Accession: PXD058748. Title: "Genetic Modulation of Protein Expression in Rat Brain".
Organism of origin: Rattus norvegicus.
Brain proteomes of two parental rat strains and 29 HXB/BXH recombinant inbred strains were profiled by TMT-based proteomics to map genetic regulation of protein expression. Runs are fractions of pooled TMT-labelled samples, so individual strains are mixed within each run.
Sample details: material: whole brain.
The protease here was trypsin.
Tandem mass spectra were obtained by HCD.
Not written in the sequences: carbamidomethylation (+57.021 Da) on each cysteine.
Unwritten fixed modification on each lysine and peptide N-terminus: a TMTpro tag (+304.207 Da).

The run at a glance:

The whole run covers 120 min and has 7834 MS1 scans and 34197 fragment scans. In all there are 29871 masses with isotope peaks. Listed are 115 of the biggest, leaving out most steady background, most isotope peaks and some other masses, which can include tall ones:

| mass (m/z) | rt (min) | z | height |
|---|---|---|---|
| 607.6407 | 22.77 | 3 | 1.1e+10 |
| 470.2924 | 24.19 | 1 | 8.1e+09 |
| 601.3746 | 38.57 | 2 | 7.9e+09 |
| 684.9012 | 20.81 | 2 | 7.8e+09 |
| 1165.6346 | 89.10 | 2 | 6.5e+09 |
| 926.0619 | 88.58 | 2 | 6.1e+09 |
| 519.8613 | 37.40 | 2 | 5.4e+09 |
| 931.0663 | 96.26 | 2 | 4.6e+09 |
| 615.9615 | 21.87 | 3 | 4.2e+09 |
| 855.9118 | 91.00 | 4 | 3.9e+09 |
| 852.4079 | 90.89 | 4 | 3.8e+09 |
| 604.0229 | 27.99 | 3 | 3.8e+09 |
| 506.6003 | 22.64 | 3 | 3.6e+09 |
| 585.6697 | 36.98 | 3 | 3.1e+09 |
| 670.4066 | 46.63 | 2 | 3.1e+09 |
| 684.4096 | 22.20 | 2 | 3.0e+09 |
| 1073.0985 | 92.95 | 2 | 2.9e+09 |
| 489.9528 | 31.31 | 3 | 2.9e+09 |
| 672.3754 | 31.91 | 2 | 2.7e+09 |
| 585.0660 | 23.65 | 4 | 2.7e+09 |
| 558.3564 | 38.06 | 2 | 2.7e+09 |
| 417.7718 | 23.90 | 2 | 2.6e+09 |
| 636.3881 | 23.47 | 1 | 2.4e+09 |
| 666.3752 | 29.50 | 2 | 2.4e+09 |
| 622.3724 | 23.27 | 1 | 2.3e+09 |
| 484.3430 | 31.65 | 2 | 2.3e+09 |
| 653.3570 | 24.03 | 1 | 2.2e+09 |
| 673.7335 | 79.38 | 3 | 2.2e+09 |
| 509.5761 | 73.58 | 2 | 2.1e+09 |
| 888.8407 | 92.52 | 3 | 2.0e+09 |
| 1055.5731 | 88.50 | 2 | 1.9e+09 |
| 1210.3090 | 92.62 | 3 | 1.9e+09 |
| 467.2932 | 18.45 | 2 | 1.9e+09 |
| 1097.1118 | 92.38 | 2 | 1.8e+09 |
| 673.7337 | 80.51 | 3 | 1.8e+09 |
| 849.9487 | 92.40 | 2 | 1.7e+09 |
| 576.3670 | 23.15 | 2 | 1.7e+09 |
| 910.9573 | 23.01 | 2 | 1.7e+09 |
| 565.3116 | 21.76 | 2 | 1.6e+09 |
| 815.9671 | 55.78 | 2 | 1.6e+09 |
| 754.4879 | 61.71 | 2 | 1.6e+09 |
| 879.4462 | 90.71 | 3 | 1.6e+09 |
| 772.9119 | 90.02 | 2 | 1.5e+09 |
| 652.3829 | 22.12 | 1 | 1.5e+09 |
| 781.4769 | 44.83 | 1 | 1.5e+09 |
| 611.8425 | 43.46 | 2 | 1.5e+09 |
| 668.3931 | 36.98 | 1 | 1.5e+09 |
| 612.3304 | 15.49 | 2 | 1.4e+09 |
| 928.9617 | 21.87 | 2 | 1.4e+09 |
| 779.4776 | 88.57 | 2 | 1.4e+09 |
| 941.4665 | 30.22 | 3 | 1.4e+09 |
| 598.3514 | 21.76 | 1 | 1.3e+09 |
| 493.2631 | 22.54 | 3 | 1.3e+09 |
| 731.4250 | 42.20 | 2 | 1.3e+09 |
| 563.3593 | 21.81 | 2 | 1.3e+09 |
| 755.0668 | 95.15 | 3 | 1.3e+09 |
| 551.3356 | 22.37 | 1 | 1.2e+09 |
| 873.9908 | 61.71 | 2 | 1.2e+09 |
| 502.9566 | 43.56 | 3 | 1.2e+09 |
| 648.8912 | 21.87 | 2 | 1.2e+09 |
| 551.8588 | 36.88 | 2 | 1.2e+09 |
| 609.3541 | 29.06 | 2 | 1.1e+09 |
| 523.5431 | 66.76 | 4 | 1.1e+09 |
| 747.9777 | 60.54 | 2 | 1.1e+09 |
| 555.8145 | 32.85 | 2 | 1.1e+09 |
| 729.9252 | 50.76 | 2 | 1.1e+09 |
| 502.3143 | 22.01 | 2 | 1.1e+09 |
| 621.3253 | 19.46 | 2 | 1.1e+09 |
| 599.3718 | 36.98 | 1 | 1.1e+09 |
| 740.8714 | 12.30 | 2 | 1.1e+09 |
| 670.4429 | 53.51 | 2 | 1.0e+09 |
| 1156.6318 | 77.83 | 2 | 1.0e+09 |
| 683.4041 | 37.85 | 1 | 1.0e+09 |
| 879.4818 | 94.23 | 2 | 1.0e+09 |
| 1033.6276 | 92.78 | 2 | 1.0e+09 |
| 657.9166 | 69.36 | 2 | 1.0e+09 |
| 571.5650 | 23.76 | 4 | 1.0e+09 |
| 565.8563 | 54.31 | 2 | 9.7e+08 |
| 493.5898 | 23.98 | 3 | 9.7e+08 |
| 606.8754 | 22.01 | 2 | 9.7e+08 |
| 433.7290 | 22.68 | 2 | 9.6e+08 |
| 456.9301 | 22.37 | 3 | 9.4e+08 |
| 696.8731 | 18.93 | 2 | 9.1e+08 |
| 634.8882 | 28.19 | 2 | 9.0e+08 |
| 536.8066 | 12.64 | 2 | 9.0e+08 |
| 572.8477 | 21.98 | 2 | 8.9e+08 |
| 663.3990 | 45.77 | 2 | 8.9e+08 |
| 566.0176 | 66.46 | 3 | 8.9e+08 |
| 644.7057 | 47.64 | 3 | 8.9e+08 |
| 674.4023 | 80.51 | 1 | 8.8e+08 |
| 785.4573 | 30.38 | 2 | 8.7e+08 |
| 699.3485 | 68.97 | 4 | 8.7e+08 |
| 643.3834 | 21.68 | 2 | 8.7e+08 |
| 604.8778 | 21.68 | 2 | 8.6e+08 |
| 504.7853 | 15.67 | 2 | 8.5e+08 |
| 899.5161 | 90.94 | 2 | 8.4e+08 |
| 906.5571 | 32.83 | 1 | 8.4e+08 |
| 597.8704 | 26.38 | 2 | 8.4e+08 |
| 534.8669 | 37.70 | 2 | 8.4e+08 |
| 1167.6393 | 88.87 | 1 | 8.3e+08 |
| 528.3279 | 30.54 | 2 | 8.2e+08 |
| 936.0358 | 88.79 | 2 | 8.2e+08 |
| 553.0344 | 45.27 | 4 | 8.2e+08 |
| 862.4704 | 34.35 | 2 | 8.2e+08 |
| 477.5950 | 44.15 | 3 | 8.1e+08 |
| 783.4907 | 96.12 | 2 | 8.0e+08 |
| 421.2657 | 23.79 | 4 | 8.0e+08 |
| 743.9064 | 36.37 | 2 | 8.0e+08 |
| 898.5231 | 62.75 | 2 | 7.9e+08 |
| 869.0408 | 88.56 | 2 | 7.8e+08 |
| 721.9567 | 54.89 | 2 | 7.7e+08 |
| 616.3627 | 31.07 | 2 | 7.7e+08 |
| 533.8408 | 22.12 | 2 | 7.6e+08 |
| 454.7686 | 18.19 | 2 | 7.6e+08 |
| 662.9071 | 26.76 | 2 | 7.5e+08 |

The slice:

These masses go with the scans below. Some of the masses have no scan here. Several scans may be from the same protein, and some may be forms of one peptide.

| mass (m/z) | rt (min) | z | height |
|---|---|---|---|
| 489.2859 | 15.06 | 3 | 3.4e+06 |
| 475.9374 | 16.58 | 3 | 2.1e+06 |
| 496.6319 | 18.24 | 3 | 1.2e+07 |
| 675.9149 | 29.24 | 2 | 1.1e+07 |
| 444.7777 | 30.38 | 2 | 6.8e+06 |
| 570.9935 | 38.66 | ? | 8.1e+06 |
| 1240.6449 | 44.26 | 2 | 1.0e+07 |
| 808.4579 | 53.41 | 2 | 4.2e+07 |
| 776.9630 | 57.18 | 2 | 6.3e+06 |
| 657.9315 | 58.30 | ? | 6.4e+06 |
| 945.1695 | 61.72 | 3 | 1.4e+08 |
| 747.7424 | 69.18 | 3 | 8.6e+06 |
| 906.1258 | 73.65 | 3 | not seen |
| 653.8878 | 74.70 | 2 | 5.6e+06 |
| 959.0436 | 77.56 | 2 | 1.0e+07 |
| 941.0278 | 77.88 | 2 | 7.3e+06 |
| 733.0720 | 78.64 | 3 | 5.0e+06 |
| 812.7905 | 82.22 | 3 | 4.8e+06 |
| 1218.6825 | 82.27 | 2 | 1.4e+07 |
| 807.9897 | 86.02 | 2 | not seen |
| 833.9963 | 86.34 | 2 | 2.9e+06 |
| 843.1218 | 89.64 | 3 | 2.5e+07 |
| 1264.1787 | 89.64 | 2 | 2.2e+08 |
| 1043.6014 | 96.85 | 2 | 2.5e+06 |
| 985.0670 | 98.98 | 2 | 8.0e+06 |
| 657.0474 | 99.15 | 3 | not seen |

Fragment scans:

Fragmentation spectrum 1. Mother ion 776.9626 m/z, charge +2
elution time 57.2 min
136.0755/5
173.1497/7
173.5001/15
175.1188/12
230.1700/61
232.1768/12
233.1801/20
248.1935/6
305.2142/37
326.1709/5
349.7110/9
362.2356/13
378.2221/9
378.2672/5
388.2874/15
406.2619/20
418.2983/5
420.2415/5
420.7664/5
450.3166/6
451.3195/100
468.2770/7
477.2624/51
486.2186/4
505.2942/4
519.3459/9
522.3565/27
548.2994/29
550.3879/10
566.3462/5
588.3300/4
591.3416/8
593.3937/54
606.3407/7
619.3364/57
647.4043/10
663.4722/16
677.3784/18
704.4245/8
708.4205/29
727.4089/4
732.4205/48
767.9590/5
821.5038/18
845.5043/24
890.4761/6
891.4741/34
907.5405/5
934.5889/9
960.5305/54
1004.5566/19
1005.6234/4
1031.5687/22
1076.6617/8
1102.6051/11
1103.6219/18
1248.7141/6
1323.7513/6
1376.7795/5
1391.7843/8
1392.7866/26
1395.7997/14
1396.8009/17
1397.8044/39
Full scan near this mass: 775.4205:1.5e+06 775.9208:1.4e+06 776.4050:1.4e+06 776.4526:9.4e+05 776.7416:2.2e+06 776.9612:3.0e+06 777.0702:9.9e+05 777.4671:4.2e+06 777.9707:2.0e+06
Peak assignments:
451.32 → y1
522.36 → y2
593.39 → y3
708.42 → y4
821.50 → y5
934.59 → y6
1005.62 → y7
1076.66 → y8
362.24 → b1
477.26 → b2
548.30 → b3
619.34 → b4
732.42 → b5
845.50 → b6
960.53 → b7
1031.57 → b8
1102.61 → b9
591.34 → a4
704.42 → a5
767.96 → precursor-H2O^2
305.21 → whole tag
Potential peptides: {"GDAALLDAAK": "99%"}

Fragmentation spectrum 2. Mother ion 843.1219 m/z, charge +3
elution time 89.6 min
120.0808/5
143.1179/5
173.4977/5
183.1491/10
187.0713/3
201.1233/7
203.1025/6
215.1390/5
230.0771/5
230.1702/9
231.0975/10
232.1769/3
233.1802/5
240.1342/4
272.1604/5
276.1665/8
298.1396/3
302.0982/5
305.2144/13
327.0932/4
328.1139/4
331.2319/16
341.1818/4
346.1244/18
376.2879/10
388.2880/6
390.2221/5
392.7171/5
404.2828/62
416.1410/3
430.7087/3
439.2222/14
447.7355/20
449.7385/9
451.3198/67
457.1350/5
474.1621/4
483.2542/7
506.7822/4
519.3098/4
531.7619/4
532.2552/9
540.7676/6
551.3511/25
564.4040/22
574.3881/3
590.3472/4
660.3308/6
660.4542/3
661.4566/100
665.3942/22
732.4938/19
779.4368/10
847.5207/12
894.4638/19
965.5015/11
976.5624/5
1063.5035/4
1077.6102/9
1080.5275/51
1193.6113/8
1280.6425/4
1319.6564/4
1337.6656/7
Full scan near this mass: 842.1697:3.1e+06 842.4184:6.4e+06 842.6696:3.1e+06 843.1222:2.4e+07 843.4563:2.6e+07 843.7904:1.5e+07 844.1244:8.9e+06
Peak assignments:
451.32 → y1
564.40 → y2
661.46 → y3
331.23 → y3^2
732.49 → y4
847.52 → y5
976.56 → y6
1077.61 → y7
404.28 → b1
551.35 → b2
665.39 → b3
779.44 → b4
894.46 → b5
965.50 → b6
1080.53 → b7
1193.61 → b8
1280.64 → b9
1337.67 → b10
1063.50 → b7-NH3
1319.66 → b10-H2O
376.29 → a1
187.07 → int DA
201.12 → int LS
203.10 → int TE-CO
215.14 → int IT
230.08 → int ND
231.10 → int TE
272.16 → int GIT
302.10 → int DAD
328.11 → int TED-H2O
346.12 → int TED
416.14 → int NDAD
120.08 → imm. F
305.21 → whole tag
Potential peptides: {"VFNNDADLSGITEDAPLK": "99%"}

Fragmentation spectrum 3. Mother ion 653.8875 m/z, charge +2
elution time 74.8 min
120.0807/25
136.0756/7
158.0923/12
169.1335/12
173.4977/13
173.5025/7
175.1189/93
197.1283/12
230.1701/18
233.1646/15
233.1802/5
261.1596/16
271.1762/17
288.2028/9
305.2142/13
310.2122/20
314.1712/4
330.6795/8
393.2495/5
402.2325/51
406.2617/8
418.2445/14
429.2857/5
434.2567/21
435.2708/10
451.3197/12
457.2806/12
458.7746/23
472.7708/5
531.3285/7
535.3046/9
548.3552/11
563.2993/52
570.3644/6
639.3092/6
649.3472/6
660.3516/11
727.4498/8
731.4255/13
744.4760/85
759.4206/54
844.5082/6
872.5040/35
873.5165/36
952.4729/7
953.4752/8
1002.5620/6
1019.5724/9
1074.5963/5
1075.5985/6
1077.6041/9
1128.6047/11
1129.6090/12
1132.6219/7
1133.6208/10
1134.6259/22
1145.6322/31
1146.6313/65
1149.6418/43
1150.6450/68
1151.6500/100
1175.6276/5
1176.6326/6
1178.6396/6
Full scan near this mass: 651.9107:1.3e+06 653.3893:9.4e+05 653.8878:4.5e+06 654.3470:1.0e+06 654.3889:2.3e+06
Peak assignments:
175.12 → y1
288.20 → y2
435.27 → y3
548.36 → y4
744.48 → y6
873.52 → y7
434.26 → b1
563.30 → b2
660.35 → b3
759.42 → b4
872.50 → b5
1019.57 → b6
158.09 → y1-NH3
271.18 → y2-NH3
418.24 → y3-NH3
531.33 → y4-NH3
727.45 → y6-NH3
406.26 → a1
535.30 → a2
731.43 → a4
844.51 → a5
169.13 → int PV-CO
197.13 → int PV
233.16 → int LF-CO
261.16 → int LF
310.21 → int PVL
457.28 → int PVLF
570.36 → int PVLFL
120.08 → imm. F
305.21 → whole tag
Potential peptides: {"EEPVLFLR": "99%"}

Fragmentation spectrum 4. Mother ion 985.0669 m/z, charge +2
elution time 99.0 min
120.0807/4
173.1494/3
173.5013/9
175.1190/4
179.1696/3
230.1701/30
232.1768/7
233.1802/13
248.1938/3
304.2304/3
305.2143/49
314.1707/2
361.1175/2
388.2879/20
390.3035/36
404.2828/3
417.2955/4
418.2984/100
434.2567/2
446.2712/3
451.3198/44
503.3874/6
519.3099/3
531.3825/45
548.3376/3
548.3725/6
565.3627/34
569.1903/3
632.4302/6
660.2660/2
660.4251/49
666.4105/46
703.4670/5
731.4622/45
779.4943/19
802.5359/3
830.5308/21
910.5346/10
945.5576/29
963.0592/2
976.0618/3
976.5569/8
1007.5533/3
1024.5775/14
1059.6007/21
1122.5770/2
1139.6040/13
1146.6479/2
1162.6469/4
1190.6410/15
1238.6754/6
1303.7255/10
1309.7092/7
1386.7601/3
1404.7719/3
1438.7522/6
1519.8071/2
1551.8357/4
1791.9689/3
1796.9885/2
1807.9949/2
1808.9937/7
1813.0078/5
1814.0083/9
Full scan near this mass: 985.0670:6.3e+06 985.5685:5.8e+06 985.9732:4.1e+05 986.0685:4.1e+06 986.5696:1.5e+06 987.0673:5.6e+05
Peak assignments:
451.32 → y1
565.36 → y2
666.41 → y3
779.49 → y4
910.53 → y5
1024.58 → y6
1139.60 → y7
1238.68 → y8
1309.71 → y9
1438.75 → y10
1551.84 → y11
418.30 → b1
531.38 → b2
660.43 → b3
731.46 → b4
830.53 → b5
945.56 → b6
1059.60 → b7
1190.64 → b8
1303.73 → b9
1404.77 → b10
548.34 → y2-NH3
1007.55 → y6-NH3
1122.58 → y7-NH3
1386.76 → b10-H2O
390.30 → a1
503.39 → a2
632.43 → a3
703.47 → a4
802.54 → a5
1162.65 → a8
976.06 → precursor-H2O^2
976.56 → precursor-NH3^2
314.17 → int IEA
361.12 → int DNM
305.21 → whole tag
Potential peptides: {"LIEAVDNMLTNK": "99%"}

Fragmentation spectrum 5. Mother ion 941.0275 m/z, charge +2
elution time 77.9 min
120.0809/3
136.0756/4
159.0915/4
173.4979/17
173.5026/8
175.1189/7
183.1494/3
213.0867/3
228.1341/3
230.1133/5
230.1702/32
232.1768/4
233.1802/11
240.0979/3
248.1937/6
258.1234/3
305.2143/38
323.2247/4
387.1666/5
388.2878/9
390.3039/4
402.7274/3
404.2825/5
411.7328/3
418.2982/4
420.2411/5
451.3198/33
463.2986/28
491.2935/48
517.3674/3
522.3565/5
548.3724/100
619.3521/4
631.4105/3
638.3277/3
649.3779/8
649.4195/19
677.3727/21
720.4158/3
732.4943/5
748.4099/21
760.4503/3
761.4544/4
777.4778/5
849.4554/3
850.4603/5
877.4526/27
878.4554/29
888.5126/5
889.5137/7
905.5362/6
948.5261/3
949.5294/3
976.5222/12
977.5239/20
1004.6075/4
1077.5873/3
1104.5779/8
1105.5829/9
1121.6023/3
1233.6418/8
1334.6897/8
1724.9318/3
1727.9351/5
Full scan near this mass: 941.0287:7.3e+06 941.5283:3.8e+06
Peak assignments:
451.32 → y1
548.37 → y2
649.42 → y3
777.48 → y4
905.54 → y5
1004.61 → y6
491.29 → b1
677.37 → b2
748.41 → b3
877.45 → b4
976.52 → b5
1104.58 → b6
631.41 → y3-H2O
760.45 → y4-NH3
888.51 → y5-NH3
463.30 → a1
649.38 → a2
720.42 → a3
849.46 → a4
948.53 → a5
228.13 → int VQ
230.11 → int QT
258.12 → int WA
387.17 → int WAE
159.09 → imm. W
305.21 → whole tag
878.46 → b4 isotope
1105.58 → b6 isotope
Potential peptides: {"WWAEVQQTPK": "99%"}

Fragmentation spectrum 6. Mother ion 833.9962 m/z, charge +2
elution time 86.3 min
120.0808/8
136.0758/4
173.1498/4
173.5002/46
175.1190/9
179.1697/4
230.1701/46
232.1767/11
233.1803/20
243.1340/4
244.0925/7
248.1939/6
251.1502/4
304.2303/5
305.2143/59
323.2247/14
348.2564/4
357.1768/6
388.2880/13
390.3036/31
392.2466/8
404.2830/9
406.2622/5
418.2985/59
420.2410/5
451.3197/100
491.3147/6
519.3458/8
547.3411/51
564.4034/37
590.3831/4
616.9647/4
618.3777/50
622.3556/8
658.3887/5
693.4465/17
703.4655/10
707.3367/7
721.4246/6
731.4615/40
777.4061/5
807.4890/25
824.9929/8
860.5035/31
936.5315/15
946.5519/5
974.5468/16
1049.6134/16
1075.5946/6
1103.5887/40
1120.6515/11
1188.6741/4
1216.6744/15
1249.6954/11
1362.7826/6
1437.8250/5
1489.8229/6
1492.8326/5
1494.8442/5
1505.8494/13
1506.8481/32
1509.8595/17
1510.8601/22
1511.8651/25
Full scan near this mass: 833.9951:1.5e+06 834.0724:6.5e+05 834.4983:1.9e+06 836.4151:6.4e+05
Peak assignments:
451.32 → y1
564.40 → y2
693.45 → y3
807.49 → y4
936.53 → y5
1049.61 → y6
1120.65 → y7
1249.70 → y8
418.30 → b1
547.34 → b2
618.38 → b3
731.46 → b4
860.50 → b5
974.55 → b6
1103.59 → b7
1216.67 → b8
390.30 → a1
519.35 → a2
590.38 → a3
703.47 → a4
946.55 → a6
1075.59 → a7
1188.67 → a8
824.99 → precursor-H2O^2
243.13 → int LE
244.09 → int EN
357.18 → int LEN
305.21 → whole tag
Potential peptides: {"LEALENEIK": "99%"}

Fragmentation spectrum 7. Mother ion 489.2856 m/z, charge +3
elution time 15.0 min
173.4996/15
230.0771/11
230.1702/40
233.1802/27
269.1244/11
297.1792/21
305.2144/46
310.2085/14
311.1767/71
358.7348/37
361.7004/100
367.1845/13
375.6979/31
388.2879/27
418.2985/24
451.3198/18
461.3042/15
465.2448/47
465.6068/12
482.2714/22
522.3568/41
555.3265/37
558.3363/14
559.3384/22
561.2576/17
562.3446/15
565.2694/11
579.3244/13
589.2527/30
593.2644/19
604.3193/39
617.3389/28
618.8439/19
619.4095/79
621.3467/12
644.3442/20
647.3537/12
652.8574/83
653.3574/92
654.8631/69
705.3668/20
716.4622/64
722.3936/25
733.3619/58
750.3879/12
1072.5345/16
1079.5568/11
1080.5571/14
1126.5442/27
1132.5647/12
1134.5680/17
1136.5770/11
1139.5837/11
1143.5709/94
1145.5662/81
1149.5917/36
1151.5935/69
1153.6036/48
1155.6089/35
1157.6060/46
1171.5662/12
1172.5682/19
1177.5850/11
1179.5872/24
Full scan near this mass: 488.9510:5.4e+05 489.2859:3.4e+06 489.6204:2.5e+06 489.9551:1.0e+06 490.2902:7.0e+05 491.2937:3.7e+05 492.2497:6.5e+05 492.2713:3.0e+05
Peak assignments:
522.36 → y2
619.41 → y3
310.21 → y3^2
716.46 → y4
358.73 → y4^2
465.24 → b1
621.35 → b2
311.18 → b2^2
750.39 → b3
375.70 → b3^2
604.32 → b2-NH3
733.36 → b3-NH3
367.18 → b3-NH3^2
722.39 → a3
305.21 → whole tag
Potential peptides: {"CREPPKA": "98%"}

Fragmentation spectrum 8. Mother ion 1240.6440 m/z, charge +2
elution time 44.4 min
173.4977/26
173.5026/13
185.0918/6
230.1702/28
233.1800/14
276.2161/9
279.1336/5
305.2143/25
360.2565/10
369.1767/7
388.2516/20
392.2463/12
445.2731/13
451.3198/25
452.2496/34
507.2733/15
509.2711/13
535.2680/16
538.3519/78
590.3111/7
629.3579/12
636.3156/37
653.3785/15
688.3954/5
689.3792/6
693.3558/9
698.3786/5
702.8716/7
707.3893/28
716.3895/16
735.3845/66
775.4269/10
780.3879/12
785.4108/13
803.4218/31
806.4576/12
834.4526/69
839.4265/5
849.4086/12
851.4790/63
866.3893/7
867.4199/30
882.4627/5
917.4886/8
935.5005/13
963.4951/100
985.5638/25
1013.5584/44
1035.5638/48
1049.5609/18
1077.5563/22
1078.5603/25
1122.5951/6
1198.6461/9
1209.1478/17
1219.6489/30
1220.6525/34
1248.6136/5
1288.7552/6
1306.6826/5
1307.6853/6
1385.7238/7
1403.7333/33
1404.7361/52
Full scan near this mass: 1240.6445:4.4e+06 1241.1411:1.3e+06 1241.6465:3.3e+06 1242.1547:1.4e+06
Peak assignments:
451.32 → y1
538.35 → y2
653.38 → y3
851.48 → y5
1035.56 → y7
1122.60 → y8
1219.65 → y9
1306.68 → y10
1403.73 → y11
452.25 → b1
509.27 → b2
693.36 → b4
780.39 → b5
867.42 → b6
1077.56 → b8
834.45 → y5-NH3
1385.72 → y11-H2O
445.27 → b2-CH4SO
629.36 → b4-CH4SO
716.39 → b5-CH4SO
803.42 → b6-CH4SO
849.41 → b6-H2O
1013.56 → b8-CH4SO
839.43 → a6
1049.56 → a8
369.18 → int PSPS
305.21 → whole tag
1078.56 → b8 isotope
1220.65 → y9 isotope
1307.69 → y10 isotope
1404.74 → y11 isotope
Potential peptides: {"M(+15.99)GPSSSPIPSPSPSPTDSK": "99%"}

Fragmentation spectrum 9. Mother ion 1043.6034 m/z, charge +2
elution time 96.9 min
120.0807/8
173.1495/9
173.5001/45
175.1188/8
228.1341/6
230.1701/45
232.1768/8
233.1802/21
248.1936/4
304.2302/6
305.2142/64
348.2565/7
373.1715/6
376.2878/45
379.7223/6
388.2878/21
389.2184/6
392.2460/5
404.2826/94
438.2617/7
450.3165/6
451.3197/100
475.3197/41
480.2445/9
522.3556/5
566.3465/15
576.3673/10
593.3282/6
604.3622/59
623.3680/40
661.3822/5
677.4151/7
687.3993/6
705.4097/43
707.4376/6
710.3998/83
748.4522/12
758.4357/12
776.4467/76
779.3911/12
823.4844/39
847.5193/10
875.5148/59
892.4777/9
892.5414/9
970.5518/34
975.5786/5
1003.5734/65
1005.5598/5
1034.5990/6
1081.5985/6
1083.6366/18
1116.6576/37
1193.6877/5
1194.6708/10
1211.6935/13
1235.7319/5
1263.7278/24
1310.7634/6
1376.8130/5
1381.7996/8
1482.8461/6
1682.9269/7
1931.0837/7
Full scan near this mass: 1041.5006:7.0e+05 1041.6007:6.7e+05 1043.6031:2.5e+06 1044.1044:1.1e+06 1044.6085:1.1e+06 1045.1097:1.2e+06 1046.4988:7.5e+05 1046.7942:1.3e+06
Peak assignments:
451.32 → y1
566.35 → y2
623.37 → y3
710.40 → y4
823.48 → y5
970.55 → y6
1083.64 → y7
1211.69 → y8
1310.76 → y9
1381.80 → y10
1482.85 → y11
1682.93 → y13
404.28 → b1
475.32 → b2
604.36 → b3
705.41 → b4
776.45 → b5
875.51 → b6
1003.57 → b7
1116.66 → b8
1263.73 → b9
1376.81 → b10
1193.69 → y8-H2O
1194.67 → y8-NH3
687.40 → b4-H2O
758.44 → b5-H2O
376.29 → a1
576.37 → a3
677.42 → a4
748.45 → a5
847.52 → a6
975.58 → a7
1235.73 → a9
1034.60 → precursor-H2O^2
228.13 → int VQ
373.17 → int AETA
389.22 → int QLF
120.08 → imm. F
305.21 → whole tag
Potential peptides: {"VAETAVQLFISGDK": "99%"}

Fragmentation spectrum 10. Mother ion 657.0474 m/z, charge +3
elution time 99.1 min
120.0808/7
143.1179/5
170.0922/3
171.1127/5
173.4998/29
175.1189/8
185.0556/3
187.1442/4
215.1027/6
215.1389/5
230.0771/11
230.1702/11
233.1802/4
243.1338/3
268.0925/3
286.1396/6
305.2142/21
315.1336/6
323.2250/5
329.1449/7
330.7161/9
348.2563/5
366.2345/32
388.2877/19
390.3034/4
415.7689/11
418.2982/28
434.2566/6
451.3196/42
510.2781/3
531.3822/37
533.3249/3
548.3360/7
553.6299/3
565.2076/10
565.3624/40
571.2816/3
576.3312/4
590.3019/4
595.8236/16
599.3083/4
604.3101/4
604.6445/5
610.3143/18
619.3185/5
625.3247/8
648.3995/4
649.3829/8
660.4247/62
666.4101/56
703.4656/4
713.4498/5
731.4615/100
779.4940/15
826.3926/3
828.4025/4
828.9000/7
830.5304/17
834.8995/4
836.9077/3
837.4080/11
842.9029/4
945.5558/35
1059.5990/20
Same neutral mass as scan 4, in a different charge state and at about the same time. Shared peaks include that scan's b4, b5, b6, b7, y1, y2, y3 and y4.
Peak assignments:
451.32 → y1
565.36 → y2
666.41 → y3
779.49 → y4
418.30 → b1
531.38 → b2
660.42 → b3
731.46 → b4
830.53 → b5
945.56 → b6
1059.60 → b7
548.34 → y2-NH3
648.40 → y3-H2O
649.38 → y3-NH3
713.45 → b4-H2O
390.30 → a1
703.47 → a4
143.12 → int AV-CO
171.11 → int AV
187.14 → int LT-CO
215.10 → int VD
215.14 → int LT
230.08 → int DN
243.13 → int IE
286.14 → int AVD
329.14 → int VDN
305.21 → whole tag
Potential peptides: {"LIEAVDNMLTNK": "99%"}

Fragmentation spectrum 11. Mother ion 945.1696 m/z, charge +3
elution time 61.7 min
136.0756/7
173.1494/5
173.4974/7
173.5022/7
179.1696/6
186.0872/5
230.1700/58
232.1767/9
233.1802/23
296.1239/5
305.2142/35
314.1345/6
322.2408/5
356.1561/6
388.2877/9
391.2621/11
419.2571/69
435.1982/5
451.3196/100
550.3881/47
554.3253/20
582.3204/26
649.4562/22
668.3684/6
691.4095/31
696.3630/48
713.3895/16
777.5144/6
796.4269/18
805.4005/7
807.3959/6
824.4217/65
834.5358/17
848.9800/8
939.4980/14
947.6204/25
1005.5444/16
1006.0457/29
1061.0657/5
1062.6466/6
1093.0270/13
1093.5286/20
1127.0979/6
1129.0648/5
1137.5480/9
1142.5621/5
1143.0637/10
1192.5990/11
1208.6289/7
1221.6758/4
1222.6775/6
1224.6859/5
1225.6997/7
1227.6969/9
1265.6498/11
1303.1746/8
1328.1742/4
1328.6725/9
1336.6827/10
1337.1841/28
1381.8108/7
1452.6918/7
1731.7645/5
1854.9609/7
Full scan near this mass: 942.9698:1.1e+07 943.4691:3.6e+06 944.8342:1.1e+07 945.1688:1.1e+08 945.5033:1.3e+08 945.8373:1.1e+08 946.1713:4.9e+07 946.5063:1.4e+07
Peak assignments:
451.32 → y1
550.39 → y2
649.46 → y3
777.51 → y4
834.54 → y5
947.62 → y6
1062.65 → y7
1225.70 → y8
1381.81 → y9
691.41 → y9^2
848.98 → y12^2
1005.54 → y15^2
713.39 → y16^3
419.26 → b1
582.32 → b2
696.36 → b3
824.42 → b4
1137.55 → b7
1452.69 → b10
1093.03 → b16^2
1142.56 → b17^2
1061.07 → y16-NH3^2
807.40 → b4-NH3
391.26 → a1
554.33 → a2
668.37 → a3
796.43 → a4
939.50 → precursor-NH3^3
186.09 → int GQ
296.12 → int PSE-H2O
314.13 → int PSE
435.20 → int DRY
136.08 → imm. Y
305.21 → whole tag
1006.05 → y15^2 isotope
1093.53 → b16^2 isotope
1143.06 → b17^2 isotope
Potential peptides: {"NYNQPSEVTDRYDLGQVVK": "99%"}

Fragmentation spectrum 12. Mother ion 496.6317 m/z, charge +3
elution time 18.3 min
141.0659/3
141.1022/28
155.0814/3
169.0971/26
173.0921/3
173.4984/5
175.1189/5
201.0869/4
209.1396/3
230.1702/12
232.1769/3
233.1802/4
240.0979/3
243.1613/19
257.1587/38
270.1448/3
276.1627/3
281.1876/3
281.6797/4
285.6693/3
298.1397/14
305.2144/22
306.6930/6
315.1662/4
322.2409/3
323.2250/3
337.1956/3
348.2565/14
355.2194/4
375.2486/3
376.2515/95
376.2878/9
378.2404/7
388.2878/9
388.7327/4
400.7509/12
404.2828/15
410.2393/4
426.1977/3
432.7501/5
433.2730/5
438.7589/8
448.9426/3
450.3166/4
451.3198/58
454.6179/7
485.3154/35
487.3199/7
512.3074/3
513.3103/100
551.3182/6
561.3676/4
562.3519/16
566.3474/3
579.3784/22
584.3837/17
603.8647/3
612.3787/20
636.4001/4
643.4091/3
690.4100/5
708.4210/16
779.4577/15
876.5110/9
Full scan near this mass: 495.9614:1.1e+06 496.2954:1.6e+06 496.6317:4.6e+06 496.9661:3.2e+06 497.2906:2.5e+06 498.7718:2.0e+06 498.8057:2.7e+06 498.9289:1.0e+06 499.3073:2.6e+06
Peak assignments:
451.32 → y1
579.38 → y2
708.42 → y3
779.46 → y4
876.51 → y5
438.76 → y5^2
376.25 → b1
513.31 → b2
257.16 → b2^2
612.38 → b3
306.69 → b3^2
355.22 → b4^2
561.37 → y2-H2O
562.35 → y2-NH3
281.68 → y2-NH3^2
690.41 → y3-H2O
348.26 → a1
485.32 → a2
584.38 → a3
141.10 → int PA-CO
169.10 → int PA
173.09 → int AE-CO
201.09 → int AE
298.14 → int PAE
426.20 → int PAEQ
305.21 → whole tag
Potential peptides: {"AHVPAEQK": "99%"}

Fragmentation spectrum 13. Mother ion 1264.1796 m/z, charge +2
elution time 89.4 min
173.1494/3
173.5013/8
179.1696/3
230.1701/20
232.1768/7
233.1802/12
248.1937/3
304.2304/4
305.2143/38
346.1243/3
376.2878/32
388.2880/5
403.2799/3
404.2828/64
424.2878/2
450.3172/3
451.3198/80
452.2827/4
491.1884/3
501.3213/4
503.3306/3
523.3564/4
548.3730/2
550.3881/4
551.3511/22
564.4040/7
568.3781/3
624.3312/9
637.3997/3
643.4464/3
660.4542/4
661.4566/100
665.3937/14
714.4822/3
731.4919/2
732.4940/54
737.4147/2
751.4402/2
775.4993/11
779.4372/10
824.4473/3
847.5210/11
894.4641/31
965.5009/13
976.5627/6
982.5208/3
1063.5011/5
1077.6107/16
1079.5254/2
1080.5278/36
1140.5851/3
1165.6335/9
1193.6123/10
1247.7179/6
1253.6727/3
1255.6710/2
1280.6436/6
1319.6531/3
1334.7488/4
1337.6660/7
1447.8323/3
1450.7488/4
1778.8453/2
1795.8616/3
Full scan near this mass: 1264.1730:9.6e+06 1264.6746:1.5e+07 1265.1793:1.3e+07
The same neutral mass as scan 2, at another charge and at about the same time. Recurring here: that scan's b10, y1, y2, y3, y4, y5, y6 and y7.
Peak assignments:
451.32 → y1
564.40 → y2
661.46 → y3
732.49 → y4
847.52 → y5
976.56 → y6
1077.61 → y7
1247.72 → y9
1334.75 → y10
1447.83 → y11
404.28 → b1
551.35 → b2
665.39 → b3
779.44 → b4
894.46 → b5
965.50 → b6
1080.53 → b7
1193.61 → b8
1280.64 → b9
1337.67 → b10
1450.75 → b11
1795.86 → b14
643.45 → y3-H2O
714.48 → y4-H2O
1063.50 → b7-NH3
1319.65 → b10-H2O
1778.85 → b14-NH3
376.29 → a1
523.36 → a2
637.40 → a3
751.44 → a4
1255.67 → precursor-NH3^2
346.12 → int TED
491.19 → int FNND
305.21 → whole tag
Potential peptides: {"VFNNDADLSGITEDAPLK": "99%"}

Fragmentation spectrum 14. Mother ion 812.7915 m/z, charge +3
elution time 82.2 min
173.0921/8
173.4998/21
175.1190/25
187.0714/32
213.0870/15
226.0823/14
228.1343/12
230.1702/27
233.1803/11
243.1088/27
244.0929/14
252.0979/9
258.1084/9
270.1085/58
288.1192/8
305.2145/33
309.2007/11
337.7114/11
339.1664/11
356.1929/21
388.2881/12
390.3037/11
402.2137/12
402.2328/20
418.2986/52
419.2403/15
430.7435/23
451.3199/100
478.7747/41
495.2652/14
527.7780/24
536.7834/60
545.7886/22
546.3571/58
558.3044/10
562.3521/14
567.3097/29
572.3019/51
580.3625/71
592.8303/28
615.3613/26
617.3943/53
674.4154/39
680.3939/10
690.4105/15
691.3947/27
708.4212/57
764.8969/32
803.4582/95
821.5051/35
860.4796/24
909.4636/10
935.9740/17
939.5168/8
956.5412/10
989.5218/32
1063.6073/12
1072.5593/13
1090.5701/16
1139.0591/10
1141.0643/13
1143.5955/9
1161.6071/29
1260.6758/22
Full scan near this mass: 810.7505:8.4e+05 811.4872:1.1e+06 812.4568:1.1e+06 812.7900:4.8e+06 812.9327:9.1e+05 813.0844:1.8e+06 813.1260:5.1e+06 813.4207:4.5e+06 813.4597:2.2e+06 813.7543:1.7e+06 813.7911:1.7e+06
Peak assignments:
451.32 → y1
580.36 → y2
708.42 → y3
821.51 → y4
1063.61 → y6
418.30 → b1
546.36 → b2
617.39 → b3
674.42 → b4
803.46 → b5
860.48 → b6
989.52 → b7
1090.57 → b8
1161.61 → b9
1260.68 → b10
562.35 → y2-H2O
690.41 → y3-H2O
691.39 → y3-NH3
1072.56 → b8-H2O
1143.60 → b9-H2O
390.30 → a1
173.09 → int TA
187.07 → int GE
226.08 → int GEG-H2O
228.13 → int LN
243.11 → int NQ
244.09 → int GEG
258.11 → int QE
270.11 → int GET-H2O
288.12 → int GET
356.19 → int LNQ
305.21 → whole tag
Potential peptides: {"IQAGEGETAVLNQLQEK": "99%"}
Probable co-eluting peptide: FDINDATGDLDANRPVPFR (3+), giving y1 175.12, y3 419.24, b2 567.31, y5 615.36, b3 680.39, b5 909.46, y8 956.54

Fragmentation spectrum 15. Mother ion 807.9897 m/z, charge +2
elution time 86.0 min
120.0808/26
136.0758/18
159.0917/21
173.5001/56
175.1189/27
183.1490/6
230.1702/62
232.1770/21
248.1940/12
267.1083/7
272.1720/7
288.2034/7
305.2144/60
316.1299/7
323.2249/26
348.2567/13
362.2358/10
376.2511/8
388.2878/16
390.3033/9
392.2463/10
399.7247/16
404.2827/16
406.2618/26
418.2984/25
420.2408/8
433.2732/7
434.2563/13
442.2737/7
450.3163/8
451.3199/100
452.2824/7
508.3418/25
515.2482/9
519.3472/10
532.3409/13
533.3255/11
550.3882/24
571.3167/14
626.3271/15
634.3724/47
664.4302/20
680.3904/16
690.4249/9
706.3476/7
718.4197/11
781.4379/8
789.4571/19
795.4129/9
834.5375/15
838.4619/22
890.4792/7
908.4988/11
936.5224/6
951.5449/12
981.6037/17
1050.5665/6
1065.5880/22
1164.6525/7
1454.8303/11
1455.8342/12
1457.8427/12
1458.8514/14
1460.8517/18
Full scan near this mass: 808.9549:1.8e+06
Peak assignments:
451.32 → y1
550.39 → y2
664.43 → y3
834.54 → y5
981.60 → y6
406.26 → b1
519.35 → b2
634.37 → b3
781.44 → b4
838.46 → b5
951.54 → b6
1065.59 → b7
1164.65 → b8
120.08 → imm. F
305.21 → whole tag
Potential peptides: {"TLDFGLNVK": "99%"}

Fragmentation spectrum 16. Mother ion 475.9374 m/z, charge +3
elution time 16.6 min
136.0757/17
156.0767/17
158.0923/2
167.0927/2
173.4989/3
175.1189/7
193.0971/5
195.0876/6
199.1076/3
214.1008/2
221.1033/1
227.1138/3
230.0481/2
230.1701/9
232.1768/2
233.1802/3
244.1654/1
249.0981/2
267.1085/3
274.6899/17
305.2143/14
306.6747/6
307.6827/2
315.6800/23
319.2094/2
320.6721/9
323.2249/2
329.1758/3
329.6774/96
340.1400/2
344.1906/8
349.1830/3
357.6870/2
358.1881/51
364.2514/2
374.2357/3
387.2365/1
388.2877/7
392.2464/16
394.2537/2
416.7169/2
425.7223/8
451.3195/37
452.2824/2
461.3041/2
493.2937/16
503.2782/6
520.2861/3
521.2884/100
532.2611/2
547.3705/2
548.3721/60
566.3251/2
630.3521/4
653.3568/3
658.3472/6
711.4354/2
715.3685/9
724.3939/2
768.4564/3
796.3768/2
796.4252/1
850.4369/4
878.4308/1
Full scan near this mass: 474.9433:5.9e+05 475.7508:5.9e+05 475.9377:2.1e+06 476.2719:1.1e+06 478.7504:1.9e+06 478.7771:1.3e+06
Peak assignments:
451.32 → y1
548.37 → y2
274.69 → y2^2
711.44 → y3
768.46 → y4
392.25 → b1
521.29 → b2
658.35 → b3
329.68 → b3^2
715.37 → b4
358.19 → b4^2
878.43 → b5
503.28 → b2-H2O
320.67 → b3-H2O^2
349.18 → b4-H2O^2
364.25 → a1
493.29 → a2
630.35 → a3
850.44 → a5
167.09 → int HG-CO
195.09 → int HG
249.10 → int EH-H2O
267.11 → int EH
136.08 → imm. Y
305.21 → whole tag
Potential peptides: {"SEHGYPK": "99%"}

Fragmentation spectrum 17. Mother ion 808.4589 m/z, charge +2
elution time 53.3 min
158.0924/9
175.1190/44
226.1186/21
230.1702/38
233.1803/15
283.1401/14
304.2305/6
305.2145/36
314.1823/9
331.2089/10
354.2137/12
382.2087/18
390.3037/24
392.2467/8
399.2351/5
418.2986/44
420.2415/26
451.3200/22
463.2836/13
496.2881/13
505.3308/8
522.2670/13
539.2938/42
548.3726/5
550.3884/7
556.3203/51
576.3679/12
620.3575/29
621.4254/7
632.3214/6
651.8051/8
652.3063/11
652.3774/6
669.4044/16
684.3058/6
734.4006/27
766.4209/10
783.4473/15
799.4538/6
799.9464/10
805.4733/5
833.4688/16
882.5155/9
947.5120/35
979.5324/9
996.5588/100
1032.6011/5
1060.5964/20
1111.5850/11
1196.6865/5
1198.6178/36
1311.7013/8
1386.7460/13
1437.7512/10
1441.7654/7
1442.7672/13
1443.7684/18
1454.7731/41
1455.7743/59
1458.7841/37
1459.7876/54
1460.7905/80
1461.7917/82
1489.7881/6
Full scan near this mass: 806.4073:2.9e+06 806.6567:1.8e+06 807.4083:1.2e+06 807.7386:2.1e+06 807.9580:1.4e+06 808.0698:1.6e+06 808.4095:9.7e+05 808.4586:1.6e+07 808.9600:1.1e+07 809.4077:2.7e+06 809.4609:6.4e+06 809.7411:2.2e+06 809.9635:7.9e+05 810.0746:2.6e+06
Peak assignments:
451.32 → y1
550.39 → y2
621.43 → y3
1196.69 → y8
420.24 → b1
632.32 → b3
392.25 → a1
799.45 → precursor-H2O^2
799.95 → precursor-NH3^2
305.21 → whole tag
Potential peptides: {"DPDSIYAVK": "30%"}

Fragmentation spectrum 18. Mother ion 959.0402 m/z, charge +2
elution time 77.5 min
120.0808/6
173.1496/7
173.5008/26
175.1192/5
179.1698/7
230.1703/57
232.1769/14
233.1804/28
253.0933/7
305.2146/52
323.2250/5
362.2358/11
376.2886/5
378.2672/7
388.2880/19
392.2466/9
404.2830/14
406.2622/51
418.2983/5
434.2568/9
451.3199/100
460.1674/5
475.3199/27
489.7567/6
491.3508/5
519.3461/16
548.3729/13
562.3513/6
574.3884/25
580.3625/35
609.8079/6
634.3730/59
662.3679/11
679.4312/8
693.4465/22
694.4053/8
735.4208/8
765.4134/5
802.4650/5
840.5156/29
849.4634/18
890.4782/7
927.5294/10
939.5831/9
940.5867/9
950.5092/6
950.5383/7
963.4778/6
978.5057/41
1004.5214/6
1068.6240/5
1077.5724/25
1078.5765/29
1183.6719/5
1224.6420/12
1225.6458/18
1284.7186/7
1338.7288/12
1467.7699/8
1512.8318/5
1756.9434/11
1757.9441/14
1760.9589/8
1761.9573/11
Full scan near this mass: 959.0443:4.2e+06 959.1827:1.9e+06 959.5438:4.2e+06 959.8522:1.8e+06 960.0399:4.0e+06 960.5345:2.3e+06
Peak assignments:
451.32 → y1
580.36 → y2
693.45 → y3
840.52 → y4
939.58 → y5
1068.62 → y6
406.26 → b1
519.35 → b2
634.37 → b3
735.42 → b4
849.46 → b5
978.51 → b6
1077.57 → b7
1224.64 → b8
562.35 → y2-H2O
378.27 → a1
491.35 → a2
950.51 → a6
950.54 → precursor-NH3^2
460.17 → int DTNE
120.08 → imm. F
305.21 → whole tag
940.59 → y5 isotope
1078.58 → b7 isotope
1225.65 → b8 isotope
Potential peptides: {"TLDTNEVFLEK": "99%"}

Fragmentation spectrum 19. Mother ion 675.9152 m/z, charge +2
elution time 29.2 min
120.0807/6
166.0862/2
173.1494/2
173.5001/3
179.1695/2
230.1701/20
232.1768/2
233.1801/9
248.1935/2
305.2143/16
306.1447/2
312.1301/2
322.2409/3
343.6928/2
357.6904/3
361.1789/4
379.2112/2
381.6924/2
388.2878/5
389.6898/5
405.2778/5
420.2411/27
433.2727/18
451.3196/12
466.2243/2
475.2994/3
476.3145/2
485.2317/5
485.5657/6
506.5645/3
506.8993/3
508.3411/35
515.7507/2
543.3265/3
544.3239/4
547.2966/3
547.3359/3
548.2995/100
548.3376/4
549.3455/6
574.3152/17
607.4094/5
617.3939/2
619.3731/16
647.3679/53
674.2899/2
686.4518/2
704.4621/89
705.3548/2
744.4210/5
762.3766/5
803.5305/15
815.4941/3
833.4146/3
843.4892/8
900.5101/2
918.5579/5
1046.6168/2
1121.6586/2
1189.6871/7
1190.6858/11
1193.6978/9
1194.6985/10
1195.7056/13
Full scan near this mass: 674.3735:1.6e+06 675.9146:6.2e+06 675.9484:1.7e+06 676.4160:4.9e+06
Peak assignments:
451.32 → y1
508.34 → y2
607.41 → y3
704.46 → y4
803.53 → y5
918.56 → y6
433.27 → b1
548.30 → b2
647.37 → b3
744.42 → b4
843.49 → b5
900.51 → b6
686.45 → y4-H2O
405.28 → a1
619.37 → a3
815.49 → a5
305.21 → whole tag
Potential peptides: {"QDVPVGK": "99%"}

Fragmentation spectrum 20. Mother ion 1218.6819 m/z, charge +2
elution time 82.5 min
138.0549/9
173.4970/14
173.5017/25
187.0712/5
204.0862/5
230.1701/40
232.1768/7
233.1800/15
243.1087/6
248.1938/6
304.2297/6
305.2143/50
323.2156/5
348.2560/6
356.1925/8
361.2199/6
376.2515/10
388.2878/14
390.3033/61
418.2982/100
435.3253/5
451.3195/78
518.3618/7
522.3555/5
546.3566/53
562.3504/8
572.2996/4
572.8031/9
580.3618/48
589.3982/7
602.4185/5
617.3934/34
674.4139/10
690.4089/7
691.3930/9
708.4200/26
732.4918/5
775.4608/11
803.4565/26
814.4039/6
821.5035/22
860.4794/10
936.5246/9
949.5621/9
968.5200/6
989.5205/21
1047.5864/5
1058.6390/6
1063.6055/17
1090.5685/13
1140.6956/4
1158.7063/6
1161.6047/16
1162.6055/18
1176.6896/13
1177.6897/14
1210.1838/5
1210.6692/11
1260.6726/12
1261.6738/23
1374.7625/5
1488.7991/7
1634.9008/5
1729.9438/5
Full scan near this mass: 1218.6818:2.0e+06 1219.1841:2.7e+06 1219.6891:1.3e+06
Same neutral mass as scan 14, at another charge and at about the same time. Recurring here: that scan's b8, b9, b10, y1, y2, y3, y4 and y6.
Peak assignments:
451.32 → y1
580.36 → y2
708.42 → y3
821.50 → y4
949.56 → y5
1063.61 → y6
1176.69 → y7
418.30 → b1
546.36 → b2
617.39 → b3
674.41 → b4
803.46 → b5
860.48 → b6
989.52 → b7
1090.57 → b8
1161.60 → b9
1260.67 → b10
562.35 → y2-H2O
690.41 → y3-H2O
691.39 → y3-NH3
390.30 → a1
518.36 → a2
589.40 → a3
775.46 → a5
187.07 → int GE
243.11 → int NQ
356.19 → int LNQ
305.21 → whole tag
1162.61 → b9 isotope
1177.69 → y7 isotope
Potential peptides: {"IQAGEGETAVLNQLQEK": "99%"}

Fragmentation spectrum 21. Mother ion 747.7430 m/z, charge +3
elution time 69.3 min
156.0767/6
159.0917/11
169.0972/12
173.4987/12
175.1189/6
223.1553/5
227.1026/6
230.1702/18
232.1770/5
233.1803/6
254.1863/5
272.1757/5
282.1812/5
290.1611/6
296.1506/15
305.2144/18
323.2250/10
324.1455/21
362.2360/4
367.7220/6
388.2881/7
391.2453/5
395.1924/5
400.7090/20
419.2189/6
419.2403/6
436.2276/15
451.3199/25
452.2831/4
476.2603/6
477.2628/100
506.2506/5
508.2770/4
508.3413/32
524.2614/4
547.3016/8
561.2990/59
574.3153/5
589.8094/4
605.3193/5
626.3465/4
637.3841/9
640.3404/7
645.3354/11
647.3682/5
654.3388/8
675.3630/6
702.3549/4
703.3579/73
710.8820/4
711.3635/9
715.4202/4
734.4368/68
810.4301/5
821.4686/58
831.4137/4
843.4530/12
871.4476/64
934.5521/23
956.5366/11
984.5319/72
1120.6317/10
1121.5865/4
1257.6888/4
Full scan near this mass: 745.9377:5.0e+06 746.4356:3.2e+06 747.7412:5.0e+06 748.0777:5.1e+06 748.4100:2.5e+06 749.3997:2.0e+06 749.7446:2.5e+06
Peak assignments:
451.32 → y1
508.34 → y2
637.38 → y3
734.44 → y4
367.72 → y4^2
821.47 → y5
934.55 → y6
1120.63 → y7
1257.69 → y8
362.24 → b1
477.26 → b2
574.32 → b3
703.36 → b4
871.45 → b6
984.53 → b7
1121.59 → b8
561.30 → b8^2
654.34 → b9^2
710.88 → b10^2
645.34 → b9-H2O^2
675.36 → a4
843.45 → a6
956.54 → a7
169.10 → int PA
227.10 → int PE
282.18 → int PAI
296.15 → int HW-CO
324.15 → int HW
395.19 → int PEPA
419.24 → int PAIH
508.28 → int PEPAI
524.26 → int HWIS
605.32 → int PAIHW
159.09 → imm. W
305.21 → whole tag
Potential peptides: {"GDPEPAIHWISPEGK": "99%"}

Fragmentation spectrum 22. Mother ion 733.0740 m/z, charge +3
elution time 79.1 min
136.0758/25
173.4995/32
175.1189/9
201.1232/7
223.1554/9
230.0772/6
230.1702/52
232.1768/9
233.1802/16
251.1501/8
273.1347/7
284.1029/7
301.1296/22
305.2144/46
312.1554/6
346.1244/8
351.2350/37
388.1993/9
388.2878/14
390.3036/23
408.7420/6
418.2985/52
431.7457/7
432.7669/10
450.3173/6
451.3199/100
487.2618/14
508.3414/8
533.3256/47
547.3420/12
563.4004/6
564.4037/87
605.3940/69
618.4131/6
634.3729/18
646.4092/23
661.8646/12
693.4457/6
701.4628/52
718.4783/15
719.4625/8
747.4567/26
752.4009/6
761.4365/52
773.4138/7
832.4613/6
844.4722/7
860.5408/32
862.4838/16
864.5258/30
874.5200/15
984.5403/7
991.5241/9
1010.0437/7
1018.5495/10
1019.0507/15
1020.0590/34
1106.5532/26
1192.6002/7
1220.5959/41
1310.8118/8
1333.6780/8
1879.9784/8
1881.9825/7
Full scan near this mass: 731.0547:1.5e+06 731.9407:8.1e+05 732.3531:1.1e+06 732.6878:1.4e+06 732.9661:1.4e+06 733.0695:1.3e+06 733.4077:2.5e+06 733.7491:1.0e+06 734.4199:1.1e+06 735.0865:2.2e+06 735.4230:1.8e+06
Peak assignments:
451.32 → y1
564.40 → y2
701.46 → y3
351.24 → y3^2
864.53 → y4
432.77 → y4^2
418.30 → b1
533.33 → b2
646.41 → b3
761.44 → b4
862.48 → b5
991.52 → b6
1106.55 → b7
1220.60 → b8
1333.68 → b9
844.47 → b5-H2O
390.30 → a1
618.41 → a3
1192.60 → a8
223.16 → int HL-CO
230.08 → int DN
251.15 → int HL
273.13 → int YH-CO
301.13 → int YH
346.12 → int DTE
136.08 → imm. Y
305.21 → whole tag
Potential peptides: {"IDLDTEDNIYHLK": "99%"}

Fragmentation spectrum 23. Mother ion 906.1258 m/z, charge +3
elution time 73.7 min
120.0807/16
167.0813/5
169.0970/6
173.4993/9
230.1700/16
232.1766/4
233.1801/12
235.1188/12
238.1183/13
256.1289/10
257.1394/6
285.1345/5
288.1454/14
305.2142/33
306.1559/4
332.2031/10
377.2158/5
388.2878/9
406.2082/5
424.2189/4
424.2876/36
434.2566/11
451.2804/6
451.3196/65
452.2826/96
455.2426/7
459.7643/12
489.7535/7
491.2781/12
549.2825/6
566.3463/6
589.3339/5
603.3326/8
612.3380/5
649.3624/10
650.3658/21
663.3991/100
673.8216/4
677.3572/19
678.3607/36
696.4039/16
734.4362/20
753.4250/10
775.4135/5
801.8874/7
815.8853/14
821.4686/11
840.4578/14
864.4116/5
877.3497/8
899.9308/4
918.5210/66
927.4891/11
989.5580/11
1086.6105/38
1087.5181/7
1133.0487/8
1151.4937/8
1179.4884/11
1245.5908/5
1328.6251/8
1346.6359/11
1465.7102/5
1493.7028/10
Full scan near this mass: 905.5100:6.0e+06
Peak assignments:
451.32 → y1
566.35 → y2
663.40 → y3
332.20 → y3^2
734.44 → y4
821.47 → y5
918.52 → y6
459.76 → y6^2
989.56 → y7
1086.61 → y8
612.34 → y9^2
1133.05 → y19^2
452.28 → b1
696.40 → b3
753.43 → b4
840.46 → b5
927.49 → b6
1087.52 → b7
1245.59 → b9
1346.64 → b10
1493.70 → b11
815.89 → b12^2
864.41 → b13^2
899.93 → b14^2
603.33 → y9-H2O^2
677.36 → y10-NH3^2
1328.63 → b10-H2O
424.29 → a1
1465.71 → a11
169.10 → int PA
235.12 → int HP
238.12 → int APS-H2O
256.13 → int APS
257.14 → int FH-CO
285.13 → int FH
306.16 → int HPA
424.22 → int PAPSA
120.08 → imm. F
305.21 → whole tag
Potential peptides: {"FPFGSSCTGTFHPAPSAPDK": "99%"}

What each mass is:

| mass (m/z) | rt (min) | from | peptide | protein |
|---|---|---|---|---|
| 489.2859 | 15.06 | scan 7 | CREPPKA | Slc30a3 |
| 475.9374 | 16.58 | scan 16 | SEHGYPK | Nudt19 |
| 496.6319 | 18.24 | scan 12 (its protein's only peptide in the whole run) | AHVPAEQK | Suox (rests on one peptide) |
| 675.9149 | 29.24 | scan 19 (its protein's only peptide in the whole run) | QDVPVGK | Fat2 (rests on one peptide) |
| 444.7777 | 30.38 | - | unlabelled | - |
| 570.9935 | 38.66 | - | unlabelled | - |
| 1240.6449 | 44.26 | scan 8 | M(+15.99)GPSSSPIPSPSPSPTDSK | Prkcg |
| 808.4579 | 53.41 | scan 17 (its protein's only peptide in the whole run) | DPDSIYAVK (only a guess) | Prag1, if the peptide is right (rests on one peptide) |
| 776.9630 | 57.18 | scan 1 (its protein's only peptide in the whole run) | GDAALLDAAK | Tnks (rests on one peptide) |
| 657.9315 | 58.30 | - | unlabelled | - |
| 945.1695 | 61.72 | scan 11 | NYNQPSEVTDRYDLGQVVK | Camkv |
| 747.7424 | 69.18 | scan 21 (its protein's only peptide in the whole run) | GDPEPAIHWISPEGK | Lrfn5 (rests on one peptide) |
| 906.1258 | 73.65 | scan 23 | FPFGSSCTGTFHPAPSAPDK | Bsn |
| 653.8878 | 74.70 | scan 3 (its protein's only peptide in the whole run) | EEPVLFLR | Pald1 (rests on one peptide) |
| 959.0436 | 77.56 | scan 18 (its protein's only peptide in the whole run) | TLDTNEVFLEK | Pde4dip (rests on one peptide) |
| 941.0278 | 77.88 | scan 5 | WWAEVQQTPK | Htt |
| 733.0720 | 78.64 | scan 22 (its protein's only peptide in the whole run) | IDLDTEDNIYHLK | Osbpl7 (rests on one peptide) |
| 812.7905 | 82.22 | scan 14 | IQAGEGETAVLNQLQEK | Eea1 |
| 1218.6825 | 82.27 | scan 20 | IQAGEGETAVLNQLQEK | Eea1 |
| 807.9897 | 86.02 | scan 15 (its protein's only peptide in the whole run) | TLDFGLNVK | Limk2 (rests on one peptide) |
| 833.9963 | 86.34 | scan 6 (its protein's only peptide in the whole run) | LEALENEIK | Pik3c2a (rests on one peptide) |
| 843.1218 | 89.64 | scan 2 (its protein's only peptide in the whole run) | VFNNDADLSGITEDAPLK | Serpina1 (rests on one peptide) |
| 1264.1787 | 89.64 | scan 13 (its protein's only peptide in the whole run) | VFNNDADLSGITEDAPLK | Serpina1 (rests on one peptide) |
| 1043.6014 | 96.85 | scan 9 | VAETAVQLFISGDK | Etf1 |
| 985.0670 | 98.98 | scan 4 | LIEAVDNMLTNK | Ehd4 |
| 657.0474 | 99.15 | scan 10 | LIEAVDNMLTNK | Ehd4 |